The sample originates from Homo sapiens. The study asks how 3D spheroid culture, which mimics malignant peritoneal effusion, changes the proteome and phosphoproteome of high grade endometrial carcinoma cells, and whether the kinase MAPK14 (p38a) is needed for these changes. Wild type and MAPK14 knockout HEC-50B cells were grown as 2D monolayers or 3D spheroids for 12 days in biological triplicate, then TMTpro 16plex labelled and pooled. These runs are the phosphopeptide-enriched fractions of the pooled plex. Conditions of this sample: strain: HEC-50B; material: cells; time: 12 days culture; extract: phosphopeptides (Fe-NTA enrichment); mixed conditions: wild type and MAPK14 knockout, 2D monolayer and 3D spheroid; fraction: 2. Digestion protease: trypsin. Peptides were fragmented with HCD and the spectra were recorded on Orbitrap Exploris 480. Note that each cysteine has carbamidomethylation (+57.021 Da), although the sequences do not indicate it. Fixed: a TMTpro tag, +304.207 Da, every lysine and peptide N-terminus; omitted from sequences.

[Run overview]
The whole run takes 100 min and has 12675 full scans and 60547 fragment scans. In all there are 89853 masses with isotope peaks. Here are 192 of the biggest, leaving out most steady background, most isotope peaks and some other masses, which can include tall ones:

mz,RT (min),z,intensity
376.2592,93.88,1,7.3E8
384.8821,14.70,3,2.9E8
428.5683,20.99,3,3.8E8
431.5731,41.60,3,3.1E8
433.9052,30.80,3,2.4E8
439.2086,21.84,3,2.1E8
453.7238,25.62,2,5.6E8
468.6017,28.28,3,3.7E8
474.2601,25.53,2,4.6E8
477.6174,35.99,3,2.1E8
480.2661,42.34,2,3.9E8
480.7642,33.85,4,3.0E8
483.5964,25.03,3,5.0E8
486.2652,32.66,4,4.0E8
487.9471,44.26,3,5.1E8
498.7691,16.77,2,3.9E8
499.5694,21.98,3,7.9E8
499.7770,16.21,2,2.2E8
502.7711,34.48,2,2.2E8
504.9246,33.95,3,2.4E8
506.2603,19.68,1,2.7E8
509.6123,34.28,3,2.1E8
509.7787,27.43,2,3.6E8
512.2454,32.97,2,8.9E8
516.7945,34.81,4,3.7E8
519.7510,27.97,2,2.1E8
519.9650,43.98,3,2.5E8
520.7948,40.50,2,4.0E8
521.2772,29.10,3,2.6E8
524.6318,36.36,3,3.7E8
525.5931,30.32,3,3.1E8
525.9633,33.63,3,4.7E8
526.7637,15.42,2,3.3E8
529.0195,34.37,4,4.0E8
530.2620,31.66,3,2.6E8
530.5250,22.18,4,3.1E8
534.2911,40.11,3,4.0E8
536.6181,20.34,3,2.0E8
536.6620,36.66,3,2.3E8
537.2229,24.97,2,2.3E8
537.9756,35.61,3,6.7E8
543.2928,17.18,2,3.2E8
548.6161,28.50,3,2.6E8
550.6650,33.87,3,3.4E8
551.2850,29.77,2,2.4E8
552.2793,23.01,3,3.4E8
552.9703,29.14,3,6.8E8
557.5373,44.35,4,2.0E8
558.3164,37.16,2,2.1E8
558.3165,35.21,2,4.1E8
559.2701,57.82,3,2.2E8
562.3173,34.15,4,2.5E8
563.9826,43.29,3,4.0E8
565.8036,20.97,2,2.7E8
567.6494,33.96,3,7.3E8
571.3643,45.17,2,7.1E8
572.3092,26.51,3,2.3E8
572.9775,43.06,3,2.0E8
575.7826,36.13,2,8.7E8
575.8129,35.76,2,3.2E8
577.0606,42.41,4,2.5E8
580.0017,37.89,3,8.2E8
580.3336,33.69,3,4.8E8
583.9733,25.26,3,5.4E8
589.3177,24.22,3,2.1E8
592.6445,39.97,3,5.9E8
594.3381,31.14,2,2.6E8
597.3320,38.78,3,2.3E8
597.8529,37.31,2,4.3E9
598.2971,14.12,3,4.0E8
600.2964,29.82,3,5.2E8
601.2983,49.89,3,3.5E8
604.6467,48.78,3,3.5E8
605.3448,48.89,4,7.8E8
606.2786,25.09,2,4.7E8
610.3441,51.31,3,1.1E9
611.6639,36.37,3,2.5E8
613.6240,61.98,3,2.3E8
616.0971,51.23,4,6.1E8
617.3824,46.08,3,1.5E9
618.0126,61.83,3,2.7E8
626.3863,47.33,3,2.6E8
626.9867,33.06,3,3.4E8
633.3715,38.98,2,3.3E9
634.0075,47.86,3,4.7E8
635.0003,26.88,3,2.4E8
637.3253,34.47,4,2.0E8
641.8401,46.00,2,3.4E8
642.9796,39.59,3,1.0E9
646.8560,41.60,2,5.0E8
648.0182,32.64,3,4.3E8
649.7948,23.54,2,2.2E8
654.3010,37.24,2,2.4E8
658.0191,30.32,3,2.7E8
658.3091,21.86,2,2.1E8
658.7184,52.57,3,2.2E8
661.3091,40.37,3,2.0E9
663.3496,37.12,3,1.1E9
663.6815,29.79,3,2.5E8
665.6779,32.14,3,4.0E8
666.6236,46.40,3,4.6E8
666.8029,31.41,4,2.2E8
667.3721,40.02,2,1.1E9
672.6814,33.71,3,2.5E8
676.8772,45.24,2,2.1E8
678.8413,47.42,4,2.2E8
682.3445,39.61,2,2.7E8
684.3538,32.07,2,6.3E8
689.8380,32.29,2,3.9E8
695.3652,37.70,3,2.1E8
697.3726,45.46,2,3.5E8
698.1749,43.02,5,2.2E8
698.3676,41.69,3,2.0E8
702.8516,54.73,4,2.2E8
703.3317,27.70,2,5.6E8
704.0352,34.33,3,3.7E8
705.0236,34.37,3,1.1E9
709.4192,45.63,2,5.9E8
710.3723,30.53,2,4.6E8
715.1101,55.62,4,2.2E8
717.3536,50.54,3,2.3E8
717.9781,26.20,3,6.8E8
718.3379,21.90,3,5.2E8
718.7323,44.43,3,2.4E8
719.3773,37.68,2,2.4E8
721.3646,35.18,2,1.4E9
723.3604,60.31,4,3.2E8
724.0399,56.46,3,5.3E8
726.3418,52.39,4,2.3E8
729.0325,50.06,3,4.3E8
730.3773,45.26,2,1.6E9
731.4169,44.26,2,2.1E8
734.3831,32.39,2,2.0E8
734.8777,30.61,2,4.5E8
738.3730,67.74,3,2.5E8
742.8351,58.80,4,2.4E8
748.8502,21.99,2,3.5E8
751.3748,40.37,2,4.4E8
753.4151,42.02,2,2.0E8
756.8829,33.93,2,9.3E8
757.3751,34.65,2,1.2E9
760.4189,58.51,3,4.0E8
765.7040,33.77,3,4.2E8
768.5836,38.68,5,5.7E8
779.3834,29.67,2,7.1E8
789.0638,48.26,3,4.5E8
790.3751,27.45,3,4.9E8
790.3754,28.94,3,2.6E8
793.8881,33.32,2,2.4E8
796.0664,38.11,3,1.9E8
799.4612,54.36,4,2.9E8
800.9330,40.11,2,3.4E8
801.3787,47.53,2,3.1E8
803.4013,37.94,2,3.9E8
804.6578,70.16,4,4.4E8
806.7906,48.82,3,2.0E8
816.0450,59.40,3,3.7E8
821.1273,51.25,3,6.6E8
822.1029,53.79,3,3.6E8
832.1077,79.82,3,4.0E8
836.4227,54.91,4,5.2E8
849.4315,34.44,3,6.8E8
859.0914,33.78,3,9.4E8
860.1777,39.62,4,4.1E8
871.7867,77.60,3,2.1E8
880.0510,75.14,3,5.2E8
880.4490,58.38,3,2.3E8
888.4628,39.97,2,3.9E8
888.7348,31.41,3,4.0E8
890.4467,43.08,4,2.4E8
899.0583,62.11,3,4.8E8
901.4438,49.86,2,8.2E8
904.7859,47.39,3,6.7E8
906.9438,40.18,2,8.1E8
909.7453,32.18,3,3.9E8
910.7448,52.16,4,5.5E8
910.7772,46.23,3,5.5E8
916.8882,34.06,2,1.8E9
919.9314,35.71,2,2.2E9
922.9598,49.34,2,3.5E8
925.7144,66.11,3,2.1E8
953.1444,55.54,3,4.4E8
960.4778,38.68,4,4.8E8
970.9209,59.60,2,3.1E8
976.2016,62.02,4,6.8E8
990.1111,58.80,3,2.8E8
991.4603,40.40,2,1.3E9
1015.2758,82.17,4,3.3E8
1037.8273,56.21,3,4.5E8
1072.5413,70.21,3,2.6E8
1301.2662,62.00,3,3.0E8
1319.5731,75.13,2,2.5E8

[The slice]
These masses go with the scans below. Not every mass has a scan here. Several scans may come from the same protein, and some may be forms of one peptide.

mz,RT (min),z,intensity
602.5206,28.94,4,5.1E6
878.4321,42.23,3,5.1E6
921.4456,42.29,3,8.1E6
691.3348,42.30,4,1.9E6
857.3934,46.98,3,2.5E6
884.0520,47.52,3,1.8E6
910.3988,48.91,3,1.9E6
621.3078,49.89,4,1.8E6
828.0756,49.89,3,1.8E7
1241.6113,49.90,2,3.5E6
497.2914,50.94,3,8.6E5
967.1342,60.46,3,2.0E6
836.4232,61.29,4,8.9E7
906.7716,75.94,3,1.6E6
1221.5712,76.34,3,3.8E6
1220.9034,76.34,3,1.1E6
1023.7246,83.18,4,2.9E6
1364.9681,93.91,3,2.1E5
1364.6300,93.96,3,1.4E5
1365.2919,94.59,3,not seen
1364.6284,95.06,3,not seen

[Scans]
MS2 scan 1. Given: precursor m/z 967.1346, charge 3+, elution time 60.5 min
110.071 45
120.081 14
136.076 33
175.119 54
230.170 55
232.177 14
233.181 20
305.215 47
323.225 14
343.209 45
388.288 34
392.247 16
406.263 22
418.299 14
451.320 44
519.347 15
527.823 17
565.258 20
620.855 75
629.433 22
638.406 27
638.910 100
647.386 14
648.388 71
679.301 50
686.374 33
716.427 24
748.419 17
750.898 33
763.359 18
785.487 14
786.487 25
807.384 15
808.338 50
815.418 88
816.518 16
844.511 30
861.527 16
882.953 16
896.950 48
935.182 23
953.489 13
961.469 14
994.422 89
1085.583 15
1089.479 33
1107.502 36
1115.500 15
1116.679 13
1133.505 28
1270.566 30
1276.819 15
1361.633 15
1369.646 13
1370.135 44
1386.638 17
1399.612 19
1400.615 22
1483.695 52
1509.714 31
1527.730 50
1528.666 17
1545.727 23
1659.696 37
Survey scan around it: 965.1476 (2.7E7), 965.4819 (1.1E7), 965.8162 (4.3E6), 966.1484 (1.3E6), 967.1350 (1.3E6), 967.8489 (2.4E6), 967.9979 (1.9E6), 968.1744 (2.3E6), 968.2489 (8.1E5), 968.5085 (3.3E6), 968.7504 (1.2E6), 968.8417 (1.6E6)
Ion assignments:
175.119,y1 +R
565.258,y5
679.301,y6 +N
808.338,y7 +E
994.422,y8 +W
1107.502,y9 +I
1270.566,y10 +Y
1399.612,y11 +E
1528.666,y12 +E
1659.696,y13 +M
392.247,b1 +S
527.823,b4^2+ +KTE
620.855,b6^2+ +AD
686.374,b7^2+ +M
750.898,b8^2+ +E
815.418,b9^2+ +E
896.950,b10^2+ +Y
953.489,b11^2+ +I
136.076,imm(Y)
305.215,tag ion
1400.615,y11 isotope
Interpretation: SKTEADMEEYIWENSSSER
How sure: very strong

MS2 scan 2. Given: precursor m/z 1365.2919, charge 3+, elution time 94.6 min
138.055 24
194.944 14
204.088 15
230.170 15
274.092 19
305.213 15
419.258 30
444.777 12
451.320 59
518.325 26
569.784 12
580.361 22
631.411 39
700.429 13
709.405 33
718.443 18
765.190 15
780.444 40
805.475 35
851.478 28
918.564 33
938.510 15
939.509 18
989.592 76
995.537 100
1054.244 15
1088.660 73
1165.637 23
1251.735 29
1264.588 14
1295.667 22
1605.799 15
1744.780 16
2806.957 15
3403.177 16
Ion assignments:
451.320,y1 +K
580.361,y2 +E
709.405,y3 +E
780.444,y4 +A
851.478,y5 +A
938.510,y6 +S
995.537,y7 +G
1165.637,y9 +AV
419.258,b1 +N
518.325,b2 +V
631.411,b3 +L
718.443,b4 +S
805.475,b5 +S
918.564,b6 +L
989.592,b7 +A
1088.660,b8 +V
1251.735,b9 +Y
700.429,b4-H2O
305.213,tag ion
939.509,y6 isotope
Interpretation: NVLSSLAVYAEDS(ph)EPES(ph)DGEAGIEAVGSAAEEK at M+2
How sure: strong

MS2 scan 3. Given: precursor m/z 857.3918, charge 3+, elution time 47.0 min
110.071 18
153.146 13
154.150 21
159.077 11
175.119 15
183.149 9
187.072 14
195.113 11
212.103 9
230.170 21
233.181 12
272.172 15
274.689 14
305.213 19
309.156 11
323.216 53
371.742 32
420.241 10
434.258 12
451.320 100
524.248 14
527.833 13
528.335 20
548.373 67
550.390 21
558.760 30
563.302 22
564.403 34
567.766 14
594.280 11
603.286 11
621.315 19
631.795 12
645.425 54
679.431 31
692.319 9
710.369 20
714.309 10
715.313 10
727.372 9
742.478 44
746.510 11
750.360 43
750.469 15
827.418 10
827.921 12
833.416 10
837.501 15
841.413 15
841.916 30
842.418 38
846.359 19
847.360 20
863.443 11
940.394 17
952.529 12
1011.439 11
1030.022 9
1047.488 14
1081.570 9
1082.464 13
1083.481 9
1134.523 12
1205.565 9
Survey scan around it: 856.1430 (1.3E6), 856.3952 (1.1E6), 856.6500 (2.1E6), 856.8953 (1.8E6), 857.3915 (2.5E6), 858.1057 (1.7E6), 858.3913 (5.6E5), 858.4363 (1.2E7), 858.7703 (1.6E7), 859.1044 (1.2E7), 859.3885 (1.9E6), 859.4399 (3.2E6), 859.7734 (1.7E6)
Ion assignments:
451.320,y1 +K
564.403,y2 +L
679.431,y3 +D
750.469,y4 +A
837.501,y5 +S
952.529,y6 +D
1081.570,y7 +E
420.241,b1 +D
621.315,b3 +SN
750.360,b4 +E
863.443,b5 +L
1047.488,b7-H3PO4
1134.523,b8-H3PO4
1205.565,b9-H3PO4
305.213,tag ion
Interpretation: DSNELS(ph)DSAGEEDSADLK
How sure: strong

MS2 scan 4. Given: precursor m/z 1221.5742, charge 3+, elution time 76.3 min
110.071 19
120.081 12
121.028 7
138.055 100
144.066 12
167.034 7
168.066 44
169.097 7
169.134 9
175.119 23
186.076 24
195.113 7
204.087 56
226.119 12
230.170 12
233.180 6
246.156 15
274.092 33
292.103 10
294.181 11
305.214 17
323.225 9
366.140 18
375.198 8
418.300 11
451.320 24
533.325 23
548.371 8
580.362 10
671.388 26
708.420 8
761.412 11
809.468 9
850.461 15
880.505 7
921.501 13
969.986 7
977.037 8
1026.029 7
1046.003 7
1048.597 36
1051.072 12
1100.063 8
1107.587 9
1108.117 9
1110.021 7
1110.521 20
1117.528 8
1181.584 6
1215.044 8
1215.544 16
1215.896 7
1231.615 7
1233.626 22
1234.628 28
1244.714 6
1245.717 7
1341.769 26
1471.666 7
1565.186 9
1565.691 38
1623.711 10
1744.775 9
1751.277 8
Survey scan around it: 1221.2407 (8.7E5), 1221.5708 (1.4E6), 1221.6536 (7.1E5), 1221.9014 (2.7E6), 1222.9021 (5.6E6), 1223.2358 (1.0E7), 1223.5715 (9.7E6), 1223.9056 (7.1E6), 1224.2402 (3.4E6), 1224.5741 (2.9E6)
Ion assignments:
175.119,y1 +R
246.156,y2 +A
375.198,y3 +E
1233.626,y11
1110.021,y19^2+
418.300,b1 +L
533.325,b2 +D
120.081,imm(F)
305.214,tag ion
1110.521,y19^2+ isotope
1234.628,y11 isotope
Interpretation: LDGMGCLEFDEERAQQEDALAQQAFEEAR at M+2
How sure: moderate
Next best: LDGMGCLEFDEERAQ(deam)QEDALAQQAFEEAR at M+1 - very weak; LDGMGCLEFDEERAQQ(deam)EDALAQQAFEEAR at M+1 - very weak
Either deamidation, or the instrument picked a heavier isotope.

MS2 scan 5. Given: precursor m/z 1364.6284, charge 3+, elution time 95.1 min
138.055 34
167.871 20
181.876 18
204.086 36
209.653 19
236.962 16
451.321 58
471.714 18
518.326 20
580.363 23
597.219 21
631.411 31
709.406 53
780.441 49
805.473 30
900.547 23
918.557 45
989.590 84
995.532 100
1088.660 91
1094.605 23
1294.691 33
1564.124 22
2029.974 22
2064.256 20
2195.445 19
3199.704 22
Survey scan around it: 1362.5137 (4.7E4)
Ion assignments:
451.321,y1 +K
580.363,y2 +E
709.406,y3 +E
780.441,y4 +A
995.532,y7 +GSA
1094.605,y8 +V
1294.691,y10 +EA
518.326,b2 +NV
631.411,b3 +L
805.473,b5 +SS
918.557,b6 +L
989.590,b7 +A
1088.660,b8 +V
900.547,b6-H2O
Interpretation: NVLSSLAVYAEDS(ph)EPES(ph)DGEAGIEAVGSAAEEK
How sure: moderate
Next best: NVLSSLAVY(ph)AEDS(ph)EPESDGEAGIEAVGSAAEEK - very weak; NVLSSLAVY(ph)AEDSEPES(ph)DGEAGIEAVGSAAEEK - very weak
The site of the modification is ambiguous.

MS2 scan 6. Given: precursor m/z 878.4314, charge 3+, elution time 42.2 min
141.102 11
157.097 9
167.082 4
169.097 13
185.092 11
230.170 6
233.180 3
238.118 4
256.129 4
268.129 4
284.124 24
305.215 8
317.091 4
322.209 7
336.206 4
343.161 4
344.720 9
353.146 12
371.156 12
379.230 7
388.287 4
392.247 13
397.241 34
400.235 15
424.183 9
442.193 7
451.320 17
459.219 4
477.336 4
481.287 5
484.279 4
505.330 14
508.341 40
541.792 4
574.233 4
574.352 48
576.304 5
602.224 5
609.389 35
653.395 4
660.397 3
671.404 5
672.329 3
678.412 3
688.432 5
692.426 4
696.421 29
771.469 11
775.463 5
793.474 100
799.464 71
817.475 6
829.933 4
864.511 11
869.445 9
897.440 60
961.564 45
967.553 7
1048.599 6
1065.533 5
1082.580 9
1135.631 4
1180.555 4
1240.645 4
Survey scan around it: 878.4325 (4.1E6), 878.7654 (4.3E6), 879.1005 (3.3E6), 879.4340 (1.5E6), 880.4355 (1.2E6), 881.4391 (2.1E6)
Ion assignments:
451.320,y1 +K
508.341,y2 +G
609.389,y3 +T
696.421,y4 +S
793.474,y5 +P
397.241,y5^2+
864.511,y6 +A
961.564,y7 +P
481.287,y7^2+
1048.599,y8 +S
1135.631,y9 +S
392.247,b1 +S
505.330,b2 +I
672.329,b3 +S(ph)
897.440,b5 +PQ
1065.533,b7 +PA
1180.555,b8 +D
678.412,y4-H2O
775.463,y5-H2O
574.352,b3-H3PO4
671.404,b4-H3PO4
799.464,b5-H3PO4
967.553,b7-H3PO4
1082.580,b8-H3PO4
1240.645,b10-H3PO4
477.336,a2
869.445,a5
141.102,internal PA-CO
157.097,internal SP-CO
167.082,internal SP-H2O
169.097,internal PA
185.092,internal SP
238.118,internal SPA-H2O
256.129,internal SPA
284.124,internal PAD
343.161,internal SSPA
371.156,internal PADS
442.193,internal PADSA
602.224,internal PADSAC
305.215,tag ion
Interpretation: SIS(ph)PQPADSACSSPAPSTGK
How sure: very strong

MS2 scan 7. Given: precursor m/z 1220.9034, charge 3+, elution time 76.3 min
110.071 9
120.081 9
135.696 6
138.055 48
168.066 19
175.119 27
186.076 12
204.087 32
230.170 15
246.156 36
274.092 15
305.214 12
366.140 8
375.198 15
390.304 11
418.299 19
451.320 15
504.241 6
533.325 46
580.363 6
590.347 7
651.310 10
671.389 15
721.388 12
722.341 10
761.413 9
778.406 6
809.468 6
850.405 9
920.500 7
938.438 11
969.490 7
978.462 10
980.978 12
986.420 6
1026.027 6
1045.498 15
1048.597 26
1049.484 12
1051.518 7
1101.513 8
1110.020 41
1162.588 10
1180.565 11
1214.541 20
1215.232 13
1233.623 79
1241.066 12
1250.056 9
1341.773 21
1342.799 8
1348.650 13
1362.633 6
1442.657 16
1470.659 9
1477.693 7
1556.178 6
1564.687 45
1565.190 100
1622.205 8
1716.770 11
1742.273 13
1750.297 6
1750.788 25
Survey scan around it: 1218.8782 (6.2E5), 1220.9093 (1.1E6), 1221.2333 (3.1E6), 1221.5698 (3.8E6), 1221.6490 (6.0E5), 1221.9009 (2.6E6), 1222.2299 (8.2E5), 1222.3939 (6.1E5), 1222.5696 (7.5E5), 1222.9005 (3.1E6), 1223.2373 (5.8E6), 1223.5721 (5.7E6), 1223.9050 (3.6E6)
Ion assignments:
175.119,y1 +R
246.156,y2 +A
375.198,y3 +E
504.241,y4 +E
651.310,y5 +F
722.341,y6 +A
850.405,y7 +Q
978.462,y8 +Q
1162.588,y10 +LA
1233.623,y11 +A
1348.650,y12 +D
1477.693,y13 +E
980.978,y17^2+
1045.498,y18^2+ +E
1110.020,y19^2+ +E
1241.066,y21^2+ +FD
1470.659,y25^2+
1564.687,y27^2+ +GM
1622.205,y28^2+ +D
418.299,b1 +L
533.325,b2 +D
590.347,b3 +G
721.388,b4 +M
778.406,b5 +G
938.438,b6 +C
1051.518,b7 +L
1180.565,b8 +E
1442.657,b10 +FD
1214.541,b18^2+
1250.056,b19^2+ +A
1716.770,y15-NH3
1101.513,y19-NH3^2+
1556.178,y27-NH3^2+
390.304,a1
1215.232,parent-NH3^3+
120.081,imm(F)
305.214,tag ion
1565.190,y27^2+ isotope
Interpretation: LDGMGCLEFDEERAQQEDALAQQAFEEAR
How sure: very strong

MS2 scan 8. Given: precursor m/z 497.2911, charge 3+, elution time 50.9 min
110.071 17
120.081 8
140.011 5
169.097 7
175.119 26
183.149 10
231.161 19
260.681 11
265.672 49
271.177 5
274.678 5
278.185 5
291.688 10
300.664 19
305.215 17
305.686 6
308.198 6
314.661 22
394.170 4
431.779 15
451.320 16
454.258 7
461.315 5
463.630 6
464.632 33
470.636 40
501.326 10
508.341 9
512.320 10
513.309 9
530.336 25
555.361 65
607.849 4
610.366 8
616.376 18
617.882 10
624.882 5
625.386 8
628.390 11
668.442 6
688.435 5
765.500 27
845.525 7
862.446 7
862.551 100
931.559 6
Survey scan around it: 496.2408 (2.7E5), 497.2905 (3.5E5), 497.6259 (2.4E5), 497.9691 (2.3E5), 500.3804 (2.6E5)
Ion assignments:
175.119,y1 +R
555.361,y5
278.185,y5^2+
668.442,y6 +L
765.500,y7 +P
862.551,y8 +P
431.779,y8^2+
461.315,b1 +R
231.161,b1^2+
314.661,b2^2+ +S(ph)
271.177,y2-NH3
845.525,y8-NH3
530.336,b2-H3PO4
265.672,b2-H3PO4^2+
464.632,parent-H3PO4^3+
169.097,internal PA
308.198,internal PPL
305.215,tag ion
Interpretation: RS(ph)PPLPAVIR
How sure: very strong

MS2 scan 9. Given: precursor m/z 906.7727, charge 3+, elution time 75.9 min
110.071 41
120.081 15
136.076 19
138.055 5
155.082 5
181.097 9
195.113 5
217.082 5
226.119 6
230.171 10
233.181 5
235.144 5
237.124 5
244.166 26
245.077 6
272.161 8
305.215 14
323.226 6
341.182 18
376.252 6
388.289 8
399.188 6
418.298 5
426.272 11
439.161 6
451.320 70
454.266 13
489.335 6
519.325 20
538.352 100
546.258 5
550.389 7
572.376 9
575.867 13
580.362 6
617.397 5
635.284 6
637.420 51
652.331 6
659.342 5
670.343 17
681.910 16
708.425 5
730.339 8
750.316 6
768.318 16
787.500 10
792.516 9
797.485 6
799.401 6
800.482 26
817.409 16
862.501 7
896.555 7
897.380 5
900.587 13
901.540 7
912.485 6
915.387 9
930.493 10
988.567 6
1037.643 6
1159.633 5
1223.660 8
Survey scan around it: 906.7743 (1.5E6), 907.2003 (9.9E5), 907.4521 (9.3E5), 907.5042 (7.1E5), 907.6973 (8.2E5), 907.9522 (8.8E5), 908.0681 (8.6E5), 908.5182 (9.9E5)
Ion assignments:
451.320,y1 +K
538.352,y2 +S
418.298,b1 +I
305.215,tag ion
Interpretation: IPTS(ph)PCLM(ox)TLIS(ph)AEGESK
How sure: very weak
Next best: IPTSPCLM(ox)T(ph)LIS(ph)AEGESK - very weak; IPT(ph)S(ph)PCLM(ox)TLISAEGESK - very weak
The site of the modification is ambiguous.

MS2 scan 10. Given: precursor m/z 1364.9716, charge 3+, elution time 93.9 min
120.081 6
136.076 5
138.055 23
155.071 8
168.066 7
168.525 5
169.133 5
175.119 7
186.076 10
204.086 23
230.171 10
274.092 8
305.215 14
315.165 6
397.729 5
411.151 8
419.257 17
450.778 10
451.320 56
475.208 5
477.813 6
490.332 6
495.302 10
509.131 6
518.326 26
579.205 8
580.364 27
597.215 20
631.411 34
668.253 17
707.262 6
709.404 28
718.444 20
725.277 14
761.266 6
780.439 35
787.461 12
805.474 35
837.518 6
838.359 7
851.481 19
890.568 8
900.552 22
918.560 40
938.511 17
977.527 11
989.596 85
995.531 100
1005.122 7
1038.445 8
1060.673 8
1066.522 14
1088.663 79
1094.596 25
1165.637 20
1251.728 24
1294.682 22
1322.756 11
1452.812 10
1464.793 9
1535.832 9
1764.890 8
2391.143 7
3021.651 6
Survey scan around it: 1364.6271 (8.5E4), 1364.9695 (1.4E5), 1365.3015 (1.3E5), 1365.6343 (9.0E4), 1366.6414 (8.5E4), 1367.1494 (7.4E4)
Ion assignments:
451.320,y1 +K
580.364,y2 +E
709.404,y3 +E
780.439,y4 +A
851.481,y5 +A
938.511,y6 +S
995.531,y7 +G
1094.596,y8 +V
1165.637,y9 +A
1294.682,y10 +E
1464.793,y12 +GI
1535.832,y13 +A
419.257,b1 +N
518.326,b2 +V
631.411,b3 +L
718.444,b4 +S
805.474,b5 +S
918.560,b6 +L
989.596,b7 +A
1088.663,b8 +V
1251.728,b9 +Y
1322.756,b10 +A
977.527,y7-H2O
1066.522,y19-H3PO4^2+
787.461,b5-H2O
900.552,b6-H2O
1764.890,b14-H3PO4
490.332,a2
890.568,a6
1060.673,a8
315.165,internal AVGS
509.131,internal DS(ph)EP
136.076,imm(Y)
305.215,tag ion
Interpretation: NVLSSLAVYAEDS(ph)EPES(ph)DGEAGIEAVGSAAEEK at M+1
How sure: very strong

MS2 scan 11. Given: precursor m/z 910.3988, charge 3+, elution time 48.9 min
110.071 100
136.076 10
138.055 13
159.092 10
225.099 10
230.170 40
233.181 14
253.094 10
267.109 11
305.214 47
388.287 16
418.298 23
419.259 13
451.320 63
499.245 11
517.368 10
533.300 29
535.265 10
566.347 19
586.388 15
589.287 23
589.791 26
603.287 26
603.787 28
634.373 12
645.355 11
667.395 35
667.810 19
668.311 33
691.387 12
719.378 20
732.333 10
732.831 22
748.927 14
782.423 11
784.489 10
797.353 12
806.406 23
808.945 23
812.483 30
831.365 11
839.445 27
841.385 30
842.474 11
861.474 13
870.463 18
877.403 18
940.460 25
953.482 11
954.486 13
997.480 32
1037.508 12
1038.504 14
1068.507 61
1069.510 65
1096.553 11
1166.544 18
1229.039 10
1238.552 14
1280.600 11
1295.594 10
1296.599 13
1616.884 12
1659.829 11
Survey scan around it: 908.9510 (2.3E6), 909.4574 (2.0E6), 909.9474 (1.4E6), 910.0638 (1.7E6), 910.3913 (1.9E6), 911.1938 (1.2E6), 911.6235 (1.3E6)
Ion assignments:
451.320,y1 +K
566.347,y2 +D
667.395,y3 +T
782.423,y4 +D
839.445,y5 +G
419.259,b1 +N
533.300,b2 +N
719.378,b3 +W
806.406,b4 +S
953.482,b5 +F
1068.507,b6 +D
603.287,b7^2+ +H
667.810,b8^2+ +E
732.333,b9^2+ +E
1037.508,y7-H3PO4
1166.544,y8-H3PO4
1295.594,y9-H3PO4
831.365,b11-H3PO4^2+
691.387,a3
225.099,internal DH-CO
253.094,internal DH
267.109,internal HE
110.071,imm(H)
159.092,imm(W)
305.214,tag ion
603.787,b7^2+ isotope
668.311,b8^2+ isotope
732.831,b9^2+ isotope
954.486,b5 isotope
1038.504,y7-H3PO4 isotope
1069.510,b6 isotope
1296.599,y9-H3PO4 isotope
Interpretation: NNWSFDHEEES(ph)EGDTDK at M+2
How sure: very strong

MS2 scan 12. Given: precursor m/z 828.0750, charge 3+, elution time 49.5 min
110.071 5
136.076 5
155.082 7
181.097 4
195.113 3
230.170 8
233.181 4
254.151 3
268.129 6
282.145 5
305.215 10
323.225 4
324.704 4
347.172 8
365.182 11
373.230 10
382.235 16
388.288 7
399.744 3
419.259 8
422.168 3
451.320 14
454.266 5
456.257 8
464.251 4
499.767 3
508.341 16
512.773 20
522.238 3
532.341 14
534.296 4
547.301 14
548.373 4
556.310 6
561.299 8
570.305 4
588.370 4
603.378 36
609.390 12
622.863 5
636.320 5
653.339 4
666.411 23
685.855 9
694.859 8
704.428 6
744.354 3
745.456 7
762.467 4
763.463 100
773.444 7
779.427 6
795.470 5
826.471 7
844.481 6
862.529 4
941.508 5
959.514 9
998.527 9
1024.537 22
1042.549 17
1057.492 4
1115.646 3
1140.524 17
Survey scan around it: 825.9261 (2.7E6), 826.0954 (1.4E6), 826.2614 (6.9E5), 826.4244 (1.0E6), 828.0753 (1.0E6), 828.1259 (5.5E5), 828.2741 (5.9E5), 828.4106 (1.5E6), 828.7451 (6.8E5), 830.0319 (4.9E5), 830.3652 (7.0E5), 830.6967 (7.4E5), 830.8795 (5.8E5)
Ion assignments:
451.320,y1 +K
508.341,y2 +G
609.390,y3 +T
666.411,y4 +G
763.463,y5 +P
382.235,y5^2+
862.529,y6 +V
622.863,y10^2+
419.259,b1 +N
532.341,b2 +L
603.378,b3 +A
704.428,b4 +T
1057.492,b7 +S(ph)AD
324.704,y4-H2O^2+
745.456,y5-H2O
373.230,y5-H2O^2+
773.444,b5-H3PO4
844.481,b6-H3PO4
959.514,b7-H3PO4
1140.524,b8-H3PO4
155.082,internal PG
195.113,internal PP
254.151,internal VPG
282.145,internal PPS
305.215,tag ion
Interpretation: NLATS(ph)ADT(ph)PPSTVPGTGK
How sure: very strong

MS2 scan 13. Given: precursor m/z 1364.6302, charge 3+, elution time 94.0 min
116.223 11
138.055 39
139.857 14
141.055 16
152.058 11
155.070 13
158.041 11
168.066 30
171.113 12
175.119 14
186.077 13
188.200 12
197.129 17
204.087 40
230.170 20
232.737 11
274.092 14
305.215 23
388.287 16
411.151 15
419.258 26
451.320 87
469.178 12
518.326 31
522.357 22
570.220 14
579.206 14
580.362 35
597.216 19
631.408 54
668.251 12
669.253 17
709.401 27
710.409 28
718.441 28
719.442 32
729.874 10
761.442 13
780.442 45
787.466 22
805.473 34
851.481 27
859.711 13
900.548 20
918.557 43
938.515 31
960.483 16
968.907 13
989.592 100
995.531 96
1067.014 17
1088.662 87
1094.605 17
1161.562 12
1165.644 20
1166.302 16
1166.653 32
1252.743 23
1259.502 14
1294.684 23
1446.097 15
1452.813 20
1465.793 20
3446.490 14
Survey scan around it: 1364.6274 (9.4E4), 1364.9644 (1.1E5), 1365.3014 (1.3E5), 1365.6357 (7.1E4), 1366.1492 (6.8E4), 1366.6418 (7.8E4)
Ion assignments:
451.320,y1 +K
580.362,y2 +E
709.401,y3 +E
780.442,y4 +A
851.481,y5 +A
938.515,y6 +S
995.531,y7 +G
1094.605,y8 +V
1165.644,y9 +A
1294.684,y10 +E
419.258,b1 +N
518.326,b2 +V
631.408,b3 +L
718.441,b4 +S
805.473,b5 +S
918.557,b6 +L
989.592,b7 +A
1088.662,b8 +V
787.466,b5-H2O
900.548,b6-H2O
171.113,internal AV
305.215,tag ion
Interpretation: NVLSSLAVYAEDS(ph)EPES(ph)DGEAGIEAVGSAAEEK
How sure: weak
Next best: NVLSSLAVY(ph)AEDS(ph)EPESDGEAGIEAVGSAAEEK - very weak; NVLSSLAVY(ph)AEDSEPES(ph)DGEAGIEAVGSAAEEK - very weak
The site of the modification is ambiguous.

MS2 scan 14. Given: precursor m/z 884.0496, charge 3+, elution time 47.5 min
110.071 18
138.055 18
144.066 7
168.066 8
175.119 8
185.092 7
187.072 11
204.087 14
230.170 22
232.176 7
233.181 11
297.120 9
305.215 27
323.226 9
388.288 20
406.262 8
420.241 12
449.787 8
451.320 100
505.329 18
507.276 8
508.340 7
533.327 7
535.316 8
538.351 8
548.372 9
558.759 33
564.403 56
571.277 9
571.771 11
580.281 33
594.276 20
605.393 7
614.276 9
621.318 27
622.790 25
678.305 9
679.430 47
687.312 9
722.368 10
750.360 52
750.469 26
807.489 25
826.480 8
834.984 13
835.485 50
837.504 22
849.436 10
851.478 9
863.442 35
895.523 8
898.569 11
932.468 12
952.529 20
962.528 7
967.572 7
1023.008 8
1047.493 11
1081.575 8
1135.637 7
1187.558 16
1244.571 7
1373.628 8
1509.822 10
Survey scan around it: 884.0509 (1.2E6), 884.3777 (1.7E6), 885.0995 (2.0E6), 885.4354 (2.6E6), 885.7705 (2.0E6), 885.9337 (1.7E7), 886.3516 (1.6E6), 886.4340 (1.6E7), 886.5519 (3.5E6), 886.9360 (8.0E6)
Relative to scan 3, this peptide measures about 79.97 Da heavier. The peaks in common include scan 3's b5, y1, y2, y3, y4, y5, y6 and y7.
Ion assignments:
451.320,y1 +K
564.403,y2 +L
679.430,y3 +D
750.469,y4 +A
837.504,y5 +S
952.529,y6 +D
1081.575,y7 +E
420.241,b1 +D
507.276,b2 +S
621.318,b3 +N
750.360,b4 +E
863.442,b5 +L
932.468,b6-H3PO4
1047.493,b7-H3PO4
722.368,a4
187.072,internal GE
305.215,tag ion
Interpretation: DSNELS(ph)DS(ph)AGEEDSADLK
How sure: very strong

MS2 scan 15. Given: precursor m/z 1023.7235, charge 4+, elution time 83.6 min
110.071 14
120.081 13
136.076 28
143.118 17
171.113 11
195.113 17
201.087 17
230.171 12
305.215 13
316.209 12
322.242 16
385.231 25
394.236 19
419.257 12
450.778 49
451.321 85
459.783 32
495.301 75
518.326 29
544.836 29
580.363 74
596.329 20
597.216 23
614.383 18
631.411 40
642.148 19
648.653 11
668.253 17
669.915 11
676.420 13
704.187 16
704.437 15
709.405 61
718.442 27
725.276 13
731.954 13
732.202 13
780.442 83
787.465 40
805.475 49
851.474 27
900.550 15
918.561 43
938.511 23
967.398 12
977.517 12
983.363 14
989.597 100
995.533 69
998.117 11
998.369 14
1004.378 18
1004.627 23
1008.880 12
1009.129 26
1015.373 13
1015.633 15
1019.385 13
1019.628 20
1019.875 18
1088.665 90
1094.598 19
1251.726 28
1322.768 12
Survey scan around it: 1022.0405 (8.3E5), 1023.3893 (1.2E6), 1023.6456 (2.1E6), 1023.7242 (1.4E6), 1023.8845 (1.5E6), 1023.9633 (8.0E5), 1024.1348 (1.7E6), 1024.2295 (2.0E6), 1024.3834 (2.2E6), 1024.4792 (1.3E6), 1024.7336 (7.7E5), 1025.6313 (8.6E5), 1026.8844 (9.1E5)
Ion assignments:
451.321,y1 +K
580.363,y2 +E
709.405,y3 +E
780.442,y4 +A
851.474,y5 +A
938.511,y6 +S
995.533,y7 +G
1094.598,y8 +V
419.257,b1 +N
518.326,b2 +V
631.411,b3 +L
718.442,b4 +S
805.475,b5 +S
918.561,b6 +L
989.597,b7 +A
1088.665,b8 +V
1251.726,b9 +Y
1322.768,b10 +A
977.517,y7-H2O
614.383,b3-NH3
787.465,b5-H2O
900.550,b6-H2O
143.118,internal AV-CO
171.113,internal AV
201.087,internal AE
136.076,imm(Y)
305.215,tag ion
Interpretation: NVLSSLAVYAEDS(ph)EPES(ph)DGEAGIEAVGSAAEEK
How sure: very strong

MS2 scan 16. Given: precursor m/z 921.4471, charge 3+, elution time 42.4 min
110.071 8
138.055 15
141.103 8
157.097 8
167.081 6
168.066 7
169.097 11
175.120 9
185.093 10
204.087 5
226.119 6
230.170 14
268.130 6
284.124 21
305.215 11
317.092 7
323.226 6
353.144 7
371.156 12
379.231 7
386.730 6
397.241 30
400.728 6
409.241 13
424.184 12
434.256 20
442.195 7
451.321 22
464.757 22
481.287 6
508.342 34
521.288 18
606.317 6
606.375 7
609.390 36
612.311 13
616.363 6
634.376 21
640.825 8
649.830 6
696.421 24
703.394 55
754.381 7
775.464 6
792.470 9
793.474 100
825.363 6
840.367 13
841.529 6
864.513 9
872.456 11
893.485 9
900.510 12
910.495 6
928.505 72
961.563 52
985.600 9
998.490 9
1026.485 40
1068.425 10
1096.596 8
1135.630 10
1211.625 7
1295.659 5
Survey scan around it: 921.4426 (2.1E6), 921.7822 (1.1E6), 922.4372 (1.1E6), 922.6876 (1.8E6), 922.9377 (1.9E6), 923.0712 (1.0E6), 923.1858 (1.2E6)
Relative to scan 6, this peptide measures about 129.05 Da heavier. Recurring here: that scan's y3, y4, y5, y5^2+, y6, y7, y7^2+ and y9. Shifted by that mass: scan 6's b1 to 521.288 (b2 here), b2 to 634.376 (b3 here), b5 to 1026.485 (b6 here).
Ion assignments:
451.321,y1 +K
508.342,y2 +G
609.390,y3 +T
696.421,y4 +S
793.474,y5 +P
397.241,y5^2+
864.513,y6 +A
961.563,y7 +P
481.287,y7^2+
1135.630,y9 +SS
1295.659,y10 +C
434.256,b1 +E
521.288,b2 +S
634.376,b3 +I
1026.485,b6 +S(ph)PQ
775.464,y5-H2O
616.363,b3-H2O
703.394,b4-H3PO4
928.505,b6-H3PO4
1096.596,b8-H3PO4
1211.625,b9-H3PO4
606.375,a3
998.490,a6
141.103,internal PA-CO
157.097,internal SP-CO
167.081,internal SP-H2O
169.097,internal PA
185.093,internal SP
226.119,internal PQ
284.124,internal PAD
371.156,internal PADS
442.195,internal PADSA
305.215,tag ion
Interpretation: ESIS(ph)PQPADSACSSPAPSTGK
How sure: very strong

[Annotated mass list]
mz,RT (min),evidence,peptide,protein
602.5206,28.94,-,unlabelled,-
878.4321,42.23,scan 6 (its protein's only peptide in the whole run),SIS(ph)PQPADSACSSPAPSTGK,SENP6 (rests on one peptide)
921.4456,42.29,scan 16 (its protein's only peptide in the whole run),ESIS(ph)PQPADSACSSPAPSTGK,SENP6 (rests on one peptide)
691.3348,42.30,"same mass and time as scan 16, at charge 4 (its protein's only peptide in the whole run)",ESIS(ph)PQPADSACSSPAPSTGK,SENP6 (rests on one peptide)
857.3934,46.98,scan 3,DSNELS(ph)DSAGEEDSADLK,MORC2
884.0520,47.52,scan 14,DSNELS(ph)DS(ph)AGEEDSADLK,MORC2
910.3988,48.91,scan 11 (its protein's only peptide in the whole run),NNWSFDHEEES(ph)EGDTDK at M+2,SENP6 (rests on one peptide)
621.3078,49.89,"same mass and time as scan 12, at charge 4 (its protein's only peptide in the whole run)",NLATS(ph)ADT(ph)PPSTVPGTGK,SMG1 (rests on one peptide)
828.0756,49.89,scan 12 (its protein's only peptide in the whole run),NLATS(ph)ADT(ph)PPSTVPGTGK,SMG1 (rests on one peptide)
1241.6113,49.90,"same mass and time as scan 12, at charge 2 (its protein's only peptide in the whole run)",NLATS(ph)ADT(ph)PPSTVPGTGK,SMG1 (rests on one peptide)
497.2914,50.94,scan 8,RS(ph)PPLPAVIR,MORC2
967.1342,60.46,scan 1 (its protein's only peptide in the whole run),SKTEADMEEYIWENSSSER,MRPS35 (rests on one peptide)
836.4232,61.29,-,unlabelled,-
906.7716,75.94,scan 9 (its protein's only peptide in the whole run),IPTS(ph)PCLM(ox)TLIS(ph)AEGESK (only a guess),"MYCBPAP, if the peptide is right (rests on one peptide)"
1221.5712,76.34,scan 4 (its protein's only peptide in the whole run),LDGMGCLEFDEERAQQEDALAQQAFEEAR at M+2 (uncertain),CBFB (rests on one peptide)
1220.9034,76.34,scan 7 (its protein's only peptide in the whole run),LDGMGCLEFDEERAQQEDALAQQAFEEAR,CBFB (rests on one peptide)
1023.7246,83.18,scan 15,NVLSSLAVYAEDS(ph)EPES(ph)DGEAGIEAVGSAAEEK,SAP30BP
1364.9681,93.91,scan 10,NVLSSLAVYAEDS(ph)EPES(ph)DGEAGIEAVGSAAEEK at M+1,SAP30BP
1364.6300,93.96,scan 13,NVLSSLAVYAEDS(ph)EPES(ph)DGEAGIEAVGSAAEEK (site uncertain),SAP30BP
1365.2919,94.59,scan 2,NVLSSLAVYAEDS(ph)EPES(ph)DGEAGIEAVGSAAEEK at M+2,SAP30BP
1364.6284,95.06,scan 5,NVLSSLAVYAEDS(ph)EPES(ph)DGEAGIEAVGSAAEEK (site uncertain),SAP30BP

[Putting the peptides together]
- Scans 3, 8 and 14: 2 peptides of ATPase MORC2 (MORC2, Q9Y6X9). These scans cover residues 614-623 and 772-789 of its 1032 residues.
- Scans 6, 11 and 16: 3 peptides of Sentrin-specific protease 6 (SENP6, Q9GZR1). These scans cover residues 32-48 and 349-369 of its 1112 residues.